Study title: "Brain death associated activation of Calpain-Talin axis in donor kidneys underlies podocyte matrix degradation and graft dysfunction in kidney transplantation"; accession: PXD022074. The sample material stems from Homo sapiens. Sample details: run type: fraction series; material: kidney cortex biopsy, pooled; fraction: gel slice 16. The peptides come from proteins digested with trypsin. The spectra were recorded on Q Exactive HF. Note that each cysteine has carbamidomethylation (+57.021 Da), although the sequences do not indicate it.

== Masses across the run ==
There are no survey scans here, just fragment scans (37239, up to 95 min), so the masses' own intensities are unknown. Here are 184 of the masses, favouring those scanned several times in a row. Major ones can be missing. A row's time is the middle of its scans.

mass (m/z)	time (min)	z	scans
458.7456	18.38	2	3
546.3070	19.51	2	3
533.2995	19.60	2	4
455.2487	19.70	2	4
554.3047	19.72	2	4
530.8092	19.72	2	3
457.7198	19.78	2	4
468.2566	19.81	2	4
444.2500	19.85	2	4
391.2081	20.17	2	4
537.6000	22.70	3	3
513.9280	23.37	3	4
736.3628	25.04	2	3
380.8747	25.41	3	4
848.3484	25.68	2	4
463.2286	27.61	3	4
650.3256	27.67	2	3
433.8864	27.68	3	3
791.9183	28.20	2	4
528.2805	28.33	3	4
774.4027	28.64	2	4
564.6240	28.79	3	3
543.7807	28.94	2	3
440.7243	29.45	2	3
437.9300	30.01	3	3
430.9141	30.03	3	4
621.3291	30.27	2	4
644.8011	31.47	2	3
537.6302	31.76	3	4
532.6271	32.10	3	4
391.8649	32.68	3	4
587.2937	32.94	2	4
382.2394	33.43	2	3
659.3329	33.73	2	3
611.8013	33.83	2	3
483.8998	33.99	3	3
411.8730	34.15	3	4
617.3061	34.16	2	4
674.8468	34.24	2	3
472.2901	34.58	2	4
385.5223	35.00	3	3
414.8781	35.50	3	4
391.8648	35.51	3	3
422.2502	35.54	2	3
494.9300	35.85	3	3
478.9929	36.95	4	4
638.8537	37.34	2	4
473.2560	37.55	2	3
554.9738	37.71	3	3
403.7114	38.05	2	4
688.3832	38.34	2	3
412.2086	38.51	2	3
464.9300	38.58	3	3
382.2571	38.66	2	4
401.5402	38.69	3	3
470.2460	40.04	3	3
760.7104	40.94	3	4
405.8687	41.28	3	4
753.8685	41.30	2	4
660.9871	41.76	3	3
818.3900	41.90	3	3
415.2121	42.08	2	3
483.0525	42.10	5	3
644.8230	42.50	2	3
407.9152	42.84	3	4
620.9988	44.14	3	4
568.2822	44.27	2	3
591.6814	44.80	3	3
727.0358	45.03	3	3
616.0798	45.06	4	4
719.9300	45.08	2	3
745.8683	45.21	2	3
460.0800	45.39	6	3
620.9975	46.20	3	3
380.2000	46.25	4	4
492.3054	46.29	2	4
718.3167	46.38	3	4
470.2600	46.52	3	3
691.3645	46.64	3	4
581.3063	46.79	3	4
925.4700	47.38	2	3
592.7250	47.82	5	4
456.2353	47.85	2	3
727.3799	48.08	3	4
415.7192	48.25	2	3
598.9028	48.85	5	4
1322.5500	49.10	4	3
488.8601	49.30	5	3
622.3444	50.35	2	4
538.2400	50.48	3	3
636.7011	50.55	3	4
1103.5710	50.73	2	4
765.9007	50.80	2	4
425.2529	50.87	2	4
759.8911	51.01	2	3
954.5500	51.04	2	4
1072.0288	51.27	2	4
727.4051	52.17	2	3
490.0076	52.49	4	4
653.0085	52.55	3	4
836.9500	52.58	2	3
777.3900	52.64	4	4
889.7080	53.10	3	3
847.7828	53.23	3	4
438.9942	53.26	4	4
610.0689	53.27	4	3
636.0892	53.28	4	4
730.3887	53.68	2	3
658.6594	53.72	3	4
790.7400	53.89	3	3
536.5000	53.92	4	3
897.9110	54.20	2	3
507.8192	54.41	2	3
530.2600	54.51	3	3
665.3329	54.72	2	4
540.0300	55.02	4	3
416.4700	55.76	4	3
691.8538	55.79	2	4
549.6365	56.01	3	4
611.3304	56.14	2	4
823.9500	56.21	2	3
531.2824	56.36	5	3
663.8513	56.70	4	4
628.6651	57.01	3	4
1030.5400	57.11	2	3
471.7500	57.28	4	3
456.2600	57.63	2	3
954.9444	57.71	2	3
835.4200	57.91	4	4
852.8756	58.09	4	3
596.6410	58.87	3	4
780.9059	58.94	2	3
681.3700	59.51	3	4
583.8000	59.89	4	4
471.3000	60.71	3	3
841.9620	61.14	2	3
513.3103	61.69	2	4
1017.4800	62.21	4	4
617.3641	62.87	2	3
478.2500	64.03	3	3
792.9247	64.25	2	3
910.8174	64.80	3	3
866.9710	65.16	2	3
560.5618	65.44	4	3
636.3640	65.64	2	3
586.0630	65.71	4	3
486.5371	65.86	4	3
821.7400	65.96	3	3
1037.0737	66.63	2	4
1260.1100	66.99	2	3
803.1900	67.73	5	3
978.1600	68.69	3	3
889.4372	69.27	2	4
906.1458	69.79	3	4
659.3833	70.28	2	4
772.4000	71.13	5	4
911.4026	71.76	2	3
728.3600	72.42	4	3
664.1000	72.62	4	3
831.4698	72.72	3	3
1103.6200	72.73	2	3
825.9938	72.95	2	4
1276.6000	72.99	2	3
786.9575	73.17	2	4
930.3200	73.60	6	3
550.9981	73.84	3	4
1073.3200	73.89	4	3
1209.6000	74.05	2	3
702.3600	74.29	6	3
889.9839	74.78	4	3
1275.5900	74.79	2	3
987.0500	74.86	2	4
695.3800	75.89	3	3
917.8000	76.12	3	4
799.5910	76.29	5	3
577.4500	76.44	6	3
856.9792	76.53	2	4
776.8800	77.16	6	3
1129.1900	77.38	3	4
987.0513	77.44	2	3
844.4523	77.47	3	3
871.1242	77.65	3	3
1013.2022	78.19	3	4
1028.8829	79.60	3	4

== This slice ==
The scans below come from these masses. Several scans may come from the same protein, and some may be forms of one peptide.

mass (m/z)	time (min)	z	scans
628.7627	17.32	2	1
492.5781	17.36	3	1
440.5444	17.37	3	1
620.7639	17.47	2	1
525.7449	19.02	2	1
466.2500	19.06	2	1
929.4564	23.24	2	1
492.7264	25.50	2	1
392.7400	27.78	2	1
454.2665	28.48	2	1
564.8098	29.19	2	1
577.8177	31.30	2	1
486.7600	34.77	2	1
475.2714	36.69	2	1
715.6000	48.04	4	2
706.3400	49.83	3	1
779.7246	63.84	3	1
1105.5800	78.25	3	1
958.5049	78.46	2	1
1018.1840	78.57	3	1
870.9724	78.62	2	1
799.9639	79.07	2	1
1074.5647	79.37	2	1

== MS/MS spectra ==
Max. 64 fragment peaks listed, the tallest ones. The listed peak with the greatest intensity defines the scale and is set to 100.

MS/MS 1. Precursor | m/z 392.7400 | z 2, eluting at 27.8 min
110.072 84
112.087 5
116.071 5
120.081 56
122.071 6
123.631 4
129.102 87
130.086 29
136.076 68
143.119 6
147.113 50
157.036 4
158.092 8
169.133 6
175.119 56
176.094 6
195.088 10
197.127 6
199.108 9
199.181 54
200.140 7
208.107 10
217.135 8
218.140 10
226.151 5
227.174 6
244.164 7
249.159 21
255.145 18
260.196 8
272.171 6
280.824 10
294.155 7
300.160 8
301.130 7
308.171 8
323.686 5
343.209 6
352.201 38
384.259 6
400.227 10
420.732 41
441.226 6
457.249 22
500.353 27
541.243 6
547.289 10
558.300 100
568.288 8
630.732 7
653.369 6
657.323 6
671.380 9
Fragment assignments:
* 112.087 = imm(R-NH3)
* 158.092 = y1-NH3
* 175.119 = y1
* 199.181 = a2
* 227.174 = b2
* 255.145 = y2-NH3
* 272.171 = y2
* 343.209 = y3
* 457.249 = y4
* 558.300 = y5
* 653.369 = y6-H2O
* 671.380 = y6
Sequence: LLTNAPR - 90%
Protein: Transcription termination factor 1, mitochondrial (MTERF1, Q99551)

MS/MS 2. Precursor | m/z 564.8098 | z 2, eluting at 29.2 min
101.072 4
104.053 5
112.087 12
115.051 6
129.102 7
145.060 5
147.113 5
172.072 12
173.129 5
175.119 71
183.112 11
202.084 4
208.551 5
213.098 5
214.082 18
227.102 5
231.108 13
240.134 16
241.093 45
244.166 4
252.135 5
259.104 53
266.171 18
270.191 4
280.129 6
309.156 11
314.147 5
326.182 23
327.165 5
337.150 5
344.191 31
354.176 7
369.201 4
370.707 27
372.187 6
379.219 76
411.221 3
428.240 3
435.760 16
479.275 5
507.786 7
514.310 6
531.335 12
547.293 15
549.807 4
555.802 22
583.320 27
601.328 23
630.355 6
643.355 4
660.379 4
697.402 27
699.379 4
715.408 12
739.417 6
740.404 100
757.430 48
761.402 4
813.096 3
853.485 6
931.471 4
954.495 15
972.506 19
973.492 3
Fragment assignments:
* 112.087 = imm(R-NH3)
* 115.051 = b2
* 145.060 = int GS
* 172.072 = b3
* 175.119 = y1
* 202.084 = int GGS
* 227.102 = int PE
* 231.108 = a4
* 241.093 = b4-H2O
* 259.104 = b4
* 270.191 = int LR
* 344.191 = a5
* 354.176 = b5-H2O
* 370.707 = y6-NH3++
* 372.187 = b5
* 379.219 = y6++
* 435.760 = y7++
* 479.275 = y8++
* 507.786 = y9++
* 514.310 = y4-NH3
* 531.335 = y4
* 555.802 = prec-H2O++
* 583.320 = int PESLR
* 643.355 = y5-NH3
* 660.379 = y5
* 739.417 = y6-H2O
* 740.404 = y6-NH3
* 757.430 = y6
* 853.485 = y7-NH3
* 954.495 = b10
Sequence: GGGSLPESLRR - 99%
Protein: UDP-glucose 4-epimerase (GALE, Q14376)

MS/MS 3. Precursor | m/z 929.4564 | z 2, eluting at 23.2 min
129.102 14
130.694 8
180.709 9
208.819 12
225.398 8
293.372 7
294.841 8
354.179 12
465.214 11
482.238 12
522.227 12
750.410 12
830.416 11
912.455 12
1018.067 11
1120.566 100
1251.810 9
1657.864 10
Fragment assignments:
* 129.102 = y1-H2O
* 354.179 = b4
* 465.214 = b5-NH3
* 482.238 = b5
* 750.410 = y7
* 1120.566 = y11
Sequence: AQGPQQQPGSEGPSYAKK - 60%
Protein: Mitochondrial import inner membrane translocase subunit TIM50 (TIMM50, Q3ZCQ8), if the peptide is right

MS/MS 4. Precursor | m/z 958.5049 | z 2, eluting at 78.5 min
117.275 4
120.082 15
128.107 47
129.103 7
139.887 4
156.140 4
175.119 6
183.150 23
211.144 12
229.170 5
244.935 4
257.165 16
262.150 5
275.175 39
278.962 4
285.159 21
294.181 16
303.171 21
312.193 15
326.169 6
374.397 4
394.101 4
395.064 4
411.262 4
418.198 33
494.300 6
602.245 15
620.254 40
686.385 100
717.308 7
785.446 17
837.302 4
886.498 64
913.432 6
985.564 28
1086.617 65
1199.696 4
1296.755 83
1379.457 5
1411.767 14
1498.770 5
Fragment assignments:
* 120.082 = imm(F)
* 128.107 = a1
* 175.119 = y1
* 183.150 = int PI-CO
* 211.144 = int PI
* 262.150 = y2
* 275.175 = a2
* 285.159 = b2-H2O
* 294.181 = int PIT-H2O
* 303.171 = b2
* 312.193 = int PIT
* 326.169 = int DPI
* 411.262 = int PITV
* 418.198 = b3
* 602.245 = b5-H2O
* 620.254 = b5
* 686.385 = y6
* 717.308 = b6
* 785.446 = y7
* 886.498 = y8
* 913.432 = b8-H2O
* 985.564 = y9
* 1086.617 = y10
* 1199.696 = y11
* 1296.755 = y12
* 1411.767 = y13
Sequence: [+42.0106]-LFDSDPITVTVPVEVSR - 90%
Protein: Clusterin (CLU, P10909)

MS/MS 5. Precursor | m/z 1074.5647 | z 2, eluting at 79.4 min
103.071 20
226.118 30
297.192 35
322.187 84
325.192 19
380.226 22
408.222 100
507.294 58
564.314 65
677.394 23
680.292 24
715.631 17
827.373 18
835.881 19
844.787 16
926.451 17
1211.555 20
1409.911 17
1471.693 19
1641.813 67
Fragment assignments:
* 226.118 = int PQ
* 322.187 = y2
* 380.226 = a4
* 408.222 = b4
* 507.294 = b5
* 564.314 = b6
* 677.394 = b7
* 680.292 = y6
* 827.373 = y7
* 926.451 = y8
* 1211.555 = y11
* 1471.693 = y13
* 1641.813 = y15
Sequence: [+26.0157]-VGPQVGLFLDAVVFGGEDFR - 40%
Protein: Citramalyl-CoA lyase, mitochondrial (CLYBL, Q8N0X4), if the peptide is right

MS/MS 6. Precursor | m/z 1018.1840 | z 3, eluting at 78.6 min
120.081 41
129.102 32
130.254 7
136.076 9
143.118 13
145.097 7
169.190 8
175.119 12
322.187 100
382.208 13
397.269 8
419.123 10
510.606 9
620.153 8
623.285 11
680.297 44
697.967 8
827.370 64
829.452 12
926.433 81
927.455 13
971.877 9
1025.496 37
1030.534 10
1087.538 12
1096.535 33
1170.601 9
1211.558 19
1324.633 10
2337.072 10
Fragment assignments:
* 120.081 = imm(F)
* 143.118 = a2
* 175.119 = y1
* 322.187 = y2
* 382.208 = int VGPQ
* 419.123 = int CEE
* 623.285 = y5
* 680.297 = y6
* 827.370 = y7
* 926.433 = y8
* 1025.496 = y9
* 1030.534 = b9
* 1087.538 = b10
* 1096.535 = y10
* 1211.558 = y11
* 1324.633 = y12
Sequence: AVCEETLKVGPQVGLFLDAVVFGGEDFR - 90%
Protein: Citramalyl-CoA lyase, mitochondrial (CLYBL, Q8N0X4)

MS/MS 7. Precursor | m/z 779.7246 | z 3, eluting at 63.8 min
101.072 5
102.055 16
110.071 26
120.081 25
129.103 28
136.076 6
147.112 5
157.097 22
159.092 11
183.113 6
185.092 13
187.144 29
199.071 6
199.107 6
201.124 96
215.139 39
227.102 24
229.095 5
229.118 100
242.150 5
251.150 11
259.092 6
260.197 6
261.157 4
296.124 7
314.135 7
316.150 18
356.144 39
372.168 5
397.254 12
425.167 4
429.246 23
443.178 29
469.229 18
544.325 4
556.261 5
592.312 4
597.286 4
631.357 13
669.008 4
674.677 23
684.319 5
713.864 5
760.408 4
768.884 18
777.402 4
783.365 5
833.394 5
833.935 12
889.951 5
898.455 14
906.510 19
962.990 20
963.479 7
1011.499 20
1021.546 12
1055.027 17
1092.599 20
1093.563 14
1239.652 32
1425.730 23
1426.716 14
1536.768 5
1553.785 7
Fragment assignments:
* 101.072 = imm(Q)
* 102.055 = imm(E)
* 110.071 = imm(H)
* 120.081 = imm(F)
* 129.103 = y1-H2O
* 147.112 = y1
* 157.097 = int SP-CO
* 159.092 = imm(W)
* 185.092 = int SP
* 199.107 = int PE-CO
* 201.124 = a2
* 227.102 = int PE
* 229.118 = b2
* 242.150 = int IQ
* 251.150 = int HL
* 259.092 = int EE
* 260.197 = y2
* 296.124 = int ESP-H2O
* 314.135 = int ESP
* 316.150 = b3
* 356.144 = int PEE
* 372.168 = int SFH
* 397.254 = y3
* 443.178 = int ESPE
* 469.229 = int PEEI
* 544.325 = y4
* 597.286 = int PEEIQ
* 631.357 = y5
* 674.677 = y16+++
* 760.408 = y6-H2O
* 768.884 = y12-NH3++
* 777.402 = y12++
* 783.365 = int PEEIQW
* 833.935 = y13++
* 889.951 = y14-NH3++
* 898.455 = y14++
* 906.510 = y7
* 962.990 = y15++
* 1011.499 = y16++
* 1021.546 = y8
* 1055.027 = y17++
* 1239.652 = y10
* 1425.730 = y11
* 1536.768 = y12-NH3
* 1553.785 = y12
Sequence: VESPEEIQWFADKFSFHLK - 99%
Protein: Citramalyl-CoA lyase, mitochondrial (CLYBL, Q8N0X4)

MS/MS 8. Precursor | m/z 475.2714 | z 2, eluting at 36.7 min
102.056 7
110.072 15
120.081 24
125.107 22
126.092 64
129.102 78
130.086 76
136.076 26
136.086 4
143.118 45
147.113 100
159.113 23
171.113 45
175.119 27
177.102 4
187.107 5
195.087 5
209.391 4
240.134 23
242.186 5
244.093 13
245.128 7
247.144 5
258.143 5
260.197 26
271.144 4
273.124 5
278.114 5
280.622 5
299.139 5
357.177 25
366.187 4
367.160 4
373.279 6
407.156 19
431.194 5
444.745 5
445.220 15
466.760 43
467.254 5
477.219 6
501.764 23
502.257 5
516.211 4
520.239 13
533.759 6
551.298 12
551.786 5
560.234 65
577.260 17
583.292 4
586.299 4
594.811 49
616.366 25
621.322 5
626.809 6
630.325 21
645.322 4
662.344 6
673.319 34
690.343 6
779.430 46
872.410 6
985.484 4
Fragment assignments:
* 102.056 = imm(E)
* 129.102 = y1-H2O
* 130.086 = y1-NH3
* 136.076 = imm(Y)
* 143.118 = a1
* 147.113 = y1
* 171.113 = b1
* 242.186 = y2-H2O
* 244.093 = int NE
* 260.197 = y2
* 278.114 = int YN
* 280.622 = b4-NH3++
* 357.177 = int NEL
* 373.279 = y3
* 407.156 = int YNE
* 431.194 = b3-NH3
* 466.760 = prec-NH3++
* 520.239 = int YNEL
* 560.234 = b4-NH3
* 577.260 = b4
* 616.366 = y5
* 673.319 = b5-NH3
* 690.343 = b5
* 779.430 = y6
Sequence: [+42.0106]-KYNELLK - 90%
Protein: Clusterin (CLU, P10909)

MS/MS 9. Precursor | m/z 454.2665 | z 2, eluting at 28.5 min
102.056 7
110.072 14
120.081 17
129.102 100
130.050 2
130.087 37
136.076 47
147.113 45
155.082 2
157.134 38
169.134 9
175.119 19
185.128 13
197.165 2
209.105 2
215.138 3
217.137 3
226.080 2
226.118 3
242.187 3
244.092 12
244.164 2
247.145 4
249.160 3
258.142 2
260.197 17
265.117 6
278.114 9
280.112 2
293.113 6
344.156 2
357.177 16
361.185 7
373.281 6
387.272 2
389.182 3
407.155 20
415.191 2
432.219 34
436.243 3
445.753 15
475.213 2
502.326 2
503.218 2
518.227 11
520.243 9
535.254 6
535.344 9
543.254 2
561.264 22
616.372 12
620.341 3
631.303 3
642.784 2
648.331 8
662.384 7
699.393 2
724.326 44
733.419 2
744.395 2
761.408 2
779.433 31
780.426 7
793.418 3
Compared with scan 8, this peptide measures about 42.01 Da lighter. The peaks in common include scan 8's y1, y2, y3, y5 and y6. Moved by the same mass: that scan's b4 to 535.254, b5 to 648.331.
Fragment assignments:
* 102.056 = imm(E)
* 129.102 = y1-H2O
* 130.087 = y1-NH3
* 136.076 = imm(Y)
* 147.113 = y1
* 242.187 = y2-H2O
* 260.197 = y2
* 357.177 = int NEL
* 373.281 = y3
* 389.182 = b3-NH3
* 407.155 = int YNE
* 445.753 = prec-NH3++
* 502.326 = y4
* 518.227 = b4-NH3
* 520.243 = int YNEL
* 535.254 = b4
* 616.372 = y5
* 620.341 = a5
* 631.303 = b5-NH3
* 648.331 = b5
* 744.395 = b6-NH3
* 761.408 = b6
* 779.433 = y6
Sequence: KYNELLK - 98%
Protein: Clusterin (CLU, P10909)

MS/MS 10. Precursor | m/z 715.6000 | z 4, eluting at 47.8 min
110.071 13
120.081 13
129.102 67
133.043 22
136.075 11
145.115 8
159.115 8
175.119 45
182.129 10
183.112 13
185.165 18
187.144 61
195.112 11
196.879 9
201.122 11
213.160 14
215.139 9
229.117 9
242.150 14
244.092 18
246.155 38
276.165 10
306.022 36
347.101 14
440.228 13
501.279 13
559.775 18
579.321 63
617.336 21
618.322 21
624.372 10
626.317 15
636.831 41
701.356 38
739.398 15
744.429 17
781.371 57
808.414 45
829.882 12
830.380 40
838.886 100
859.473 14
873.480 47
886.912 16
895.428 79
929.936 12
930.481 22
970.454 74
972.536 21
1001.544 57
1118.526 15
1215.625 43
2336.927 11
Fragment assignments:
* 133.043 = imm(C(cam))
* 175.119 = y1
* 183.112 = int SL-H2O
* 185.165 = int VL-CO
* 201.122 = int SL
* 213.160 = int VL
* 229.117 = int LD
* 242.150 = int VAA
* 244.092 = int NE
* 246.155 = y2
* 347.101 = int DCA
* 501.279 = y9++
* 579.321 = y11++
* 617.336 = y5
* 624.372 = b6
* 626.317 = int PSLNVD
* 636.831 = y12++
* 701.356 = y13++
* 739.398 = b7
* 781.371 = y14++
* 829.882 = y15-H2O++
* 830.380 = y15-NH3++
* 838.886 = y15++
* 859.473 = y7
* 886.912 = y16-NH3++
* 895.428 = y16++
* 970.454 = b9
* 1001.544 = y9
Sequence: IPSLNVDCAVLDCEDGVAANKKNEAR selected as M+1 - 98%
Protein: Citramalyl-CoA lyase, mitochondrial (CLYBL, Q8N0X4)

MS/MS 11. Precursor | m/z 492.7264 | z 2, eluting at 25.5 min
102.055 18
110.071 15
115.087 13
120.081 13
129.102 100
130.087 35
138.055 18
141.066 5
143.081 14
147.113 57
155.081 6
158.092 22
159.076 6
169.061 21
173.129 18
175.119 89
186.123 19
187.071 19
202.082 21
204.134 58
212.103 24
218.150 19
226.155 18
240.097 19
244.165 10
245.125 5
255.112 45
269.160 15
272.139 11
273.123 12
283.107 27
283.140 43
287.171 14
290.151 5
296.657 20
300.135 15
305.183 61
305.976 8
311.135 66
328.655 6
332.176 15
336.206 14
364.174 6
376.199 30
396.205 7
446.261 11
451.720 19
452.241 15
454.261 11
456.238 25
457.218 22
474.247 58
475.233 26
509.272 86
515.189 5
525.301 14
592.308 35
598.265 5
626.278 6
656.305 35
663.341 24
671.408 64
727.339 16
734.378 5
Fragment assignments:
* 102.055 = a1
* 120.081 = imm(F)
* 129.102 = y1-H2O
* 130.087 = y1-NH3
* 147.113 = y1
* 159.076 = a2
* 169.061 = b2-H2O
* 186.123 = y2-H2O
* 187.071 = b2
* 204.134 = y2
* 240.097 = b3-H2O
* 287.171 = y3-H2O
* 296.657 = y6-CH4SO++
* 305.183 = y3
* 311.135 = b4-H2O
* 328.655 = y6++
* 332.176 = y7-CH4SO++
* 364.174 = y7++
* 509.272 = y5
* 515.189 = b6-H2O
* 592.308 = y6-CH4SO
* 656.305 = y6
* 663.341 = y7-CH4SO
* 727.339 = y7
* 734.378 = y8-CH4SO
Sequence: EGAAM[+15.9949]GFTGK - 99%
Protein: Citramalyl-CoA lyase, mitochondrial (CLYBL, Q8N0X4)

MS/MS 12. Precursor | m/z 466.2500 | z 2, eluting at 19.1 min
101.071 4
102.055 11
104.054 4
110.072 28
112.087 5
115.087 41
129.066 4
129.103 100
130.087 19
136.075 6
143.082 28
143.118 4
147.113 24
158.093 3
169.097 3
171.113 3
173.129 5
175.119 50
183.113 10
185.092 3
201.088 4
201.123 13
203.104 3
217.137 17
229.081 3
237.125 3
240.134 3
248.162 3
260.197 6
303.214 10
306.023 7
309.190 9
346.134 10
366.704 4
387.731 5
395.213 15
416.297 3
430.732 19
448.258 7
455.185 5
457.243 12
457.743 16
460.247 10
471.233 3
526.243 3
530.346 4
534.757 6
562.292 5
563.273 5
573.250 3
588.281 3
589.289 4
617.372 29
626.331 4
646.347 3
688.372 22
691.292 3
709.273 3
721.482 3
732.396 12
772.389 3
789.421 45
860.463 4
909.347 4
Fragment assignments:
* 101.071 = int AG-CO
* 112.087 = imm(R-NH3)
* 115.087 = a2
* 129.066 = int AG
* 143.082 = b2
* 158.093 = y1-NH3
* 175.119 = y1
* 303.214 = y2
* 309.190 = y5++
* 366.704 = y6++
* 395.213 = y7++
* 416.297 = y3
* 430.732 = y8++
* 457.243 = prec-H2O++
* 617.372 = y5
* 732.396 = y6
* 772.389 = y7-NH3
* 789.421 = y7
* 860.463 = y8
Sequence: AAGDSNLKR - 99%
Protein: Aldehyde dehydrogenase X, mitochondrial (ALDH1B1, P30837)

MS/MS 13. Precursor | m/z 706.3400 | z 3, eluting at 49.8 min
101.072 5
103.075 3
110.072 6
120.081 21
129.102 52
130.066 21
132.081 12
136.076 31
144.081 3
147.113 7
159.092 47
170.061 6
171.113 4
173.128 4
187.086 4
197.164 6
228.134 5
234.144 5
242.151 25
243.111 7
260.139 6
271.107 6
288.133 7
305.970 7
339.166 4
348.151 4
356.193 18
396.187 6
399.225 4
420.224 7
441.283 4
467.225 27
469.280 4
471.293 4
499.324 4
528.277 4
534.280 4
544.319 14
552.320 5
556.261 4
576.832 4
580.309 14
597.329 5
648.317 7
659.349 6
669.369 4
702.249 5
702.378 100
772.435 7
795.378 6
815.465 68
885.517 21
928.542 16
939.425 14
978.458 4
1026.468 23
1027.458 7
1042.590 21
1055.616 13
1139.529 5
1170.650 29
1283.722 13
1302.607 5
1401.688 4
Fragment assignments:
* 120.081 = imm(F)
* 129.102 = y1-H2O
* 136.076 = imm(Y)
* 147.113 = y1
* 159.092 = imm(W)
* 234.144 = y2
* 260.139 = a2
* 288.133 = b2
* 420.224 = y3
* 648.317 = y5
* 795.378 = y6
* 939.425 = y8
* 978.458 = b9
* 1026.468 = y9
* 1139.529 = y10
* 1302.607 = y11
* 1401.688 = y12
Sequence: WTGGGKEVYLSGSFNNWSK - 99%
Protein: 5'-AMP-activated protein kinase subunit beta-1 (PRKAB1, Q9Y478)
Further peaks fit a co-eluting peptide: GALQNIIPASTGAAK (2+), giving b3 242.151, y8 702.378, y9 815.465, y10 928.542, y11 1042.590, y12 1170.650, y13 1283.722

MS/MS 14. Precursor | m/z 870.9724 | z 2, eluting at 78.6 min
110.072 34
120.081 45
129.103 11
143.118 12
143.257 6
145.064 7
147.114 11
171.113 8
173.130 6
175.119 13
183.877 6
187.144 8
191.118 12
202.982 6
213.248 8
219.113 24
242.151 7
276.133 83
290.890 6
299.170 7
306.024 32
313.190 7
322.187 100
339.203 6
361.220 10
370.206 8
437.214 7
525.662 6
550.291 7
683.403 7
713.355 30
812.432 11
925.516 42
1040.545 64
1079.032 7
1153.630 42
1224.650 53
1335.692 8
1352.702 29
Fragment assignments:
* 120.081 = imm(F)
* 143.118 = int GL-CO
* 171.113 = int GL
* 175.119 = y1
* 191.118 = a2
* 219.113 = b2
* 242.151 = int LQ
* 276.133 = b3
* 299.170 = int GLQ
* 322.187 = y2
* 370.206 = int GLQA
* 437.214 = y3
* 550.291 = y4
* 713.355 = y5
* 812.432 = y6
* 925.516 = y7
* 1040.545 = y8
* 1153.630 = y9
* 1224.650 = y10
* 1335.692 = y11-NH3
* 1352.702 = y11
Sequence: AFGLQAIDLVYIDFR - 99%
Protein: Citramalyl-CoA lyase, mitochondrial (CLYBL, Q8N0X4)

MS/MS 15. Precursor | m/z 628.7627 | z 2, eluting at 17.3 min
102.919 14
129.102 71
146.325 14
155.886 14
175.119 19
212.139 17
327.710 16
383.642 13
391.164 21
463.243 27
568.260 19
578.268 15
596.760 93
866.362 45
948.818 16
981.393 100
Fragment assignments:
* 175.119 = y1
* 212.139 = b2-CH4SO
* 391.164 = b3
* 463.243 = y3
* 578.268 = y4
* 596.760 = prec-CH4SO++
* 866.362 = y6
* 981.393 = y7
Sequence: M[+15.9949]KDQCDKCR - 99%
Protein: Clusterin (CLU, P10909)

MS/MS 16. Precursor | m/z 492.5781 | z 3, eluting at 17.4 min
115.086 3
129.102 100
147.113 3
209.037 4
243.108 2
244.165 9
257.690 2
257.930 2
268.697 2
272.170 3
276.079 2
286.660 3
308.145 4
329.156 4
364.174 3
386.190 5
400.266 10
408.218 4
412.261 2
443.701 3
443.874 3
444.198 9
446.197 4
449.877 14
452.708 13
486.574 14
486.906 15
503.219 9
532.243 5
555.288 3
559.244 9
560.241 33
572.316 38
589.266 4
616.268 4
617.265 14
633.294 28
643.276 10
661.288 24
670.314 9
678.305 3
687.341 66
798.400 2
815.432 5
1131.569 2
Fragment assignments:
* 129.102 = y1-H2O
* 147.113 = y1
* 243.108 = b5-H2O++
* 244.165 = y2
* 286.660 = y5++
* 329.156 = int GDR
* 386.190 = b8-H2O++
* 400.266 = y3
* 408.218 = y7++
* 443.701 = b9-H2O++
* 444.198 = b9-NH3++
* 446.197 = b4
* 452.708 = b9++
* 486.574 = prec-H2O+++
* 486.906 = prec-NH3+++
* 503.219 = b5
* 532.243 = a6
* 555.288 = y5-NH3
* 560.241 = b6
* 572.316 = y5
* 633.294 = a7
* 643.276 = b7-H2O
* 661.288 = b7
* 670.314 = y6-NH3
* 687.341 = y6
* 798.400 = y7-NH3
* 815.432 = y7
Sequence: RDSSGGTKDGDRPK - 99%
Protein: 5'-AMP-activated protein kinase subunit beta-1 (PRKAB1, Q9Y478)

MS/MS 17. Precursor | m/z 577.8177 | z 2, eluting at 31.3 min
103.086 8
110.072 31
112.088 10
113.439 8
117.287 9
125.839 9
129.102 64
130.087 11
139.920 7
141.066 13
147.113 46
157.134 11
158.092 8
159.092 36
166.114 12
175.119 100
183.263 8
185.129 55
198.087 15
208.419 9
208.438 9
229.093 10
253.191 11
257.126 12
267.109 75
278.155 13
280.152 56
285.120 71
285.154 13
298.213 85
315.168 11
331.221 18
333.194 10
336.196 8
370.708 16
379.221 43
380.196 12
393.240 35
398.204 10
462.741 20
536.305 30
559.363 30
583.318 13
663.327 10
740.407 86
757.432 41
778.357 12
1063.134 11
Relative to scan 2, this peptide measures about 26.02 Da heavier. The peaks in common include that scan's y1, y6 and y6++. Moved by the same mass: scan 2's b2 to 141.066, b3 to 198.087, b4 to 285.120, b5 to 398.204.
Fragment assignments:
* 112.088 = imm(R-NH3)
* 141.066 = b2
* 158.092 = y1-NH3
* 175.119 = y1
* 198.087 = b3
* 257.126 = a4
* 267.109 = b4-H2O
* 285.120 = b4
* 315.168 = int GGSL
* 331.221 = y2
* 370.708 = y6-NH3++
* 379.221 = y6++
* 380.196 = b5-H2O
* 398.204 = b5
* 536.305 = y10++
* 583.318 = int PESLR
* 740.407 = y6-NH3
* 757.432 = y6
Sequence: [+26.0157]-GGGSLPESLRR - 90%
Protein: UDP-glucose 4-epimerase (GALE, Q14376)

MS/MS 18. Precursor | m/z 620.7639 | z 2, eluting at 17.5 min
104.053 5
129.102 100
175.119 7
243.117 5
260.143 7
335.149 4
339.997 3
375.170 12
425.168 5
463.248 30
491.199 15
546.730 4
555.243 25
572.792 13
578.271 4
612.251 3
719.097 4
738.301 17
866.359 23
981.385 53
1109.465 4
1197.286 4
Against scan 15, the neutral mass is about 16.00 Da lighter. The peaks in common include that scan's y1, y3, y4, y6 and y7. Moved by the same mass: scan 15's b3 to 375.170.
Fragment assignments:
* 104.053 = imm(M)
* 175.119 = y1
* 243.117 = b2-NH3
* 260.143 = b2
* 335.149 = y2
* 375.170 = b3
* 425.168 = y6-NH3++
* 463.248 = y3
* 491.199 = y7++
* 546.730 = y8-NH3++
* 555.243 = y8++
* 578.271 = y4
* 612.251 = prec-NH3++
* 738.301 = y5
* 866.359 = y6
* 981.385 = y7
* 1109.465 = y8
Sequence: MKDQCDKCR - 99%
Protein: Clusterin (CLU, P10909)

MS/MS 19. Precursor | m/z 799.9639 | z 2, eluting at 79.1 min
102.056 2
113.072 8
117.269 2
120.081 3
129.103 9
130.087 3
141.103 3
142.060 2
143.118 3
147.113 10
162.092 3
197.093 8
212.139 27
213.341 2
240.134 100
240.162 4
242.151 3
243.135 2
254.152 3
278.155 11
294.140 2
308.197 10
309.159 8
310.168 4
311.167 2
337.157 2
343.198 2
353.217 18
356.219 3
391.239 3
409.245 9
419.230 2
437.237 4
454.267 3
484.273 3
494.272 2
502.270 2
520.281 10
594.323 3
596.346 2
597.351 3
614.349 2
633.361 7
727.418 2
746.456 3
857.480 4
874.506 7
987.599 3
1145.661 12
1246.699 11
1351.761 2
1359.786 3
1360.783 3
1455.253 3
Fragment assignments:
* 102.056 = imm(E)
* 129.103 = y1-H2O
* 130.087 = y1-NH3
* 147.113 = y1
* 212.139 = a2
* 240.134 = b2
* 242.151 = int IQ
* 243.135 = int LE
* 278.155 = y2
* 343.198 = int TIQ
* 353.217 = b3
* 356.219 = int LLE
* 391.239 = y3
* 437.237 = b4-NH3
* 454.267 = b4
* 502.270 = y4-H2O
* 520.281 = y4
* 594.323 = b6-H2O
* 633.361 = y5
* 746.456 = y6
* 857.480 = y7-NH3
* 874.506 = y7
* 987.599 = y8
* 1145.661 = y10
* 1246.699 = y11
* 1359.786 = y12
* 1360.783 = y12 M+1
Sequence: [+26.0157]-VNLTGTIQLLEIMK - 85%
Protein: UDP-glucose 4-epimerase (GALE, Q14376)

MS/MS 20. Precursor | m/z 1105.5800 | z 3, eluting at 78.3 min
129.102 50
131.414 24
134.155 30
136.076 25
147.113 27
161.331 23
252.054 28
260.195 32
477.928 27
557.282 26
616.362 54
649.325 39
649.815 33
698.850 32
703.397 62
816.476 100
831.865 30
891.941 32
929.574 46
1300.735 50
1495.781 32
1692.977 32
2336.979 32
Fragment assignments:
* 129.102 = y1-H2O
* 147.113 = y1
* 260.195 = y2
* 616.362 = y6
* 649.325 = b12++
* 698.850 = b13++
* 703.397 = y7
* 816.476 = y8
* 891.941 = b17++
* 929.574 = y9
* 1300.735 = y12
* 1495.781 = b14
Sequence: AKFPEHTIMAGNVVTGEMVEELILSGADIIK selected as M+2 - 90%
Protein: GMP reductase 1 (GMPR, P36959)

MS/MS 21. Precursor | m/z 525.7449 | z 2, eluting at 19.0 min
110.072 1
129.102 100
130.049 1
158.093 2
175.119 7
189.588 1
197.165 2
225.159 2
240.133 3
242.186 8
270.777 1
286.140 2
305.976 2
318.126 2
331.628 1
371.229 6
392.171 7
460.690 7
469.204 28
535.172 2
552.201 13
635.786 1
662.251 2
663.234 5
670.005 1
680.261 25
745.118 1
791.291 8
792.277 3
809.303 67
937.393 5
Fragment assignments:
* 158.093 = y1-NH3
* 175.119 = y1
* 225.159 = b2-NH3
* 242.186 = b2
* 318.126 = y2-NH3
* 371.229 = b3
* 392.171 = y3
* 460.690 = y7-NH3++
* 469.204 = y7++
* 535.172 = y4-NH3
* 552.201 = y4
* 663.234 = y5-NH3
* 680.261 = y5
* 791.291 = y6-H2O
* 792.277 = y6-NH3
* 809.303 = y6
* 937.393 = y7
Sequence: LKEQCGCR - 99%
Protein: UDP-glucose 4-epimerase (GALE, Q14376)

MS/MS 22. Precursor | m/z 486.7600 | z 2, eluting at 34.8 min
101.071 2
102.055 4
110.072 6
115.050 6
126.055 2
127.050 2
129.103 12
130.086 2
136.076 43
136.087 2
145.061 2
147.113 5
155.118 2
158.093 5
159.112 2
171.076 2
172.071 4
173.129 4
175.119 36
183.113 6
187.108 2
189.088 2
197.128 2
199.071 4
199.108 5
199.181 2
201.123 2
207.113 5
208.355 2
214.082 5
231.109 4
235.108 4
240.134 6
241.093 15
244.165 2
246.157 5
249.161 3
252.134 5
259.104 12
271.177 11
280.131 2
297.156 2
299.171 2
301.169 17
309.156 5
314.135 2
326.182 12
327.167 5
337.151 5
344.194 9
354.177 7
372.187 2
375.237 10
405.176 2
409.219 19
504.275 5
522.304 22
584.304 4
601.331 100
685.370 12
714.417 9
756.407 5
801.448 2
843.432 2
Relative to scan 2, the neutral mass is about 156.10 Da lighter. The peaks in common include scan 2's b2, b3, b4, b5 and y1. Shifted by that mass, divided by the ion's charge: that scan's y4 to 375.237 (y3 here), y5 to 504.275 (y4 here), y6 to 601.331 (y5 here), y6++ to 301.169 (y5++ here).
Fragment assignments:
* 102.055 = imm(E)
* 115.050 = b2
* 127.050 = int GS-H2O
* 145.061 = int GS
* 158.093 = y1-NH3
* 172.071 = b3
* 173.129 = int SL-CO
* 175.119 = y1
* 183.113 = int SL-H2O
* 201.123 = int SL
* 231.109 = a4
* 241.093 = b4-H2O
* 259.104 = b4
* 271.177 = y2-NH3
* 301.169 = y5++
* 314.135 = int PES
* 344.194 = a5
* 354.177 = b5-H2O
* 372.187 = b5
* 375.237 = y3
* 504.275 = y4
* 584.304 = y5-NH3
* 601.331 = y5
* 714.417 = y6
* 801.448 = y7
Sequence: GGGSLPESLR - 99%
Protein: UDP-glucose 4-epimerase (GALE, Q14376)
Further peaks fit a co-eluting peptide: ESAYLYAR (2+), giving y2 246.157, y3 409.219, y4 522.304, y5 685.370, y6 756.407, y7 843.432

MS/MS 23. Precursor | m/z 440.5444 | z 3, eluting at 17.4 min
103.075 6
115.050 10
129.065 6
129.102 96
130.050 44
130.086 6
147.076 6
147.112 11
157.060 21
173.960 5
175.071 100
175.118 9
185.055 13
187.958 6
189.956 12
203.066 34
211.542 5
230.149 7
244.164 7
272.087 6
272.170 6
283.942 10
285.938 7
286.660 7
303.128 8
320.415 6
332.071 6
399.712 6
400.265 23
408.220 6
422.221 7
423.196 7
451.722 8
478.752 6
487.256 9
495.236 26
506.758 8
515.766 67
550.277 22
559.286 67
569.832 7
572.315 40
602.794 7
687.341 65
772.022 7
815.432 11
Compared with scan 16, this peptide measures about 156.10 Da lighter. Shared peaks include scan 16's y1, y2, y3, y5, y5++, y6, y7 and y7++.
Fragment assignments:
* 115.050 = int GG
* 129.102 = y1-H2O
* 130.086 = y1-NH3
* 147.112 = y1
* 175.071 = a2
* 185.055 = b2-H2O
* 203.066 = b2
* 230.149 = int TK
* 244.164 = y2
* 272.087 = b3-H2O
* 286.660 = y5++
* 303.128 = int SGGT
* 399.712 = y7-NH3++
* 400.265 = y3
* 408.220 = y7++
* 487.256 = y9++
* 506.758 = y10-H2O++
* 515.766 = y10++
* 550.277 = y11-H2O++
* 559.286 = y11++
* 572.315 = y5
* 602.794 = y12++
* 687.341 = y6
* 815.432 = y7
Sequence: DSSGGTKDGDRPK - 99%
Protein: 5'-AMP-activated protein kinase subunit beta-1 (PRKAB1, Q9Y478)

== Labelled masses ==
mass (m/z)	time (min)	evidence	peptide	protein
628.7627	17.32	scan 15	M[+15.9949]KDQCDKCR	CLU
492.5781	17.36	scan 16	RDSSGGTKDGDRPK	PRKAB1
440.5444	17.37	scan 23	DSSGGTKDGDRPK	PRKAB1
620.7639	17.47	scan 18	MKDQCDKCR	CLU
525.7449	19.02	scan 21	LKEQCGCR	GALE
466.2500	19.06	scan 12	AAGDSNLKR	ALDH1B1
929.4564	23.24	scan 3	AQGPQQQPGSEGPSYAKK (uncertain)	TIMM50, if the peptide is right
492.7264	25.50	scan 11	EGAAM[+15.9949]GFTGK	CLYBL
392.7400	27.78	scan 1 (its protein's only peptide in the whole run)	LLTNAPR	MTERF1 (rests on one peptide)
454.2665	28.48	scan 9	KYNELLK	CLU
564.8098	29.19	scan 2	GGGSLPESLRR	GALE
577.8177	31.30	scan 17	[+26.0157]-GGGSLPESLRR	GALE
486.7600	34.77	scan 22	GGGSLPESLR	GALE
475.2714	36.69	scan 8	[+42.0106]-KYNELLK	CLU
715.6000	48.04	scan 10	IPSLNVDCAVLDCEDGVAANKKNEAR selected as M+1	CLYBL
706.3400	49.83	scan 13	WTGGGKEVYLSGSFNNWSK	PRKAB1
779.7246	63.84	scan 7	VESPEEIQWFADKFSFHLK	CLYBL
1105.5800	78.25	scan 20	AKFPEHTIMAGNVVTGEMVEELILSGADIIK selected as M+2	GMPR
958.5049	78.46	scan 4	[+42.0106]-LFDSDPITVTVPVEVSR	CLU
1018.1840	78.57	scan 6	AVCEETLKVGPQVGLFLDAVVFGGEDFR	CLYBL
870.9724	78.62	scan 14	AFGLQAIDLVYIDFR	CLYBL
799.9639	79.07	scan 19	[+26.0157]-VNLTGTIQLLEIMK	GALE
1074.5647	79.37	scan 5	[+26.0157]-VGPQVGLFLDAVVFGGEDFR (only a guess)	CLYBL, if the peptide is right

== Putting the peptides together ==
- Scans 2, 17, 19, 21 and 22: 4 peptides of UDP-glucose 4-epimerase (GALE, Q14376). These scans cover residues 41-51, 107-120 and 258-265 of its 348 residues.
- Scans 4, 8, 9, 15 and 18: 3 peptides of Clusterin (CLU, P10909). These scans cover residues 298-306, 340-346 and 409-425 of its 449 residues.
- Scans 6, 7, 10, 11 and 14: 5 peptides of Citramalyl-CoA lyase, mitochondrial (CLYBL, Q8N0X4). These scans cover residues 62-87, 138-156, 181-208, 235-249 and 260-269 of its 340 residues. Scan 5 may belong here too.
- Scans 13, 16 and 23: 3 peptides of 5'-AMP-activated protein kinase subunit beta-1 (PRKAB1, Q9Y478). These scans cover residues 22-35 and 84-102 of its 270 residues.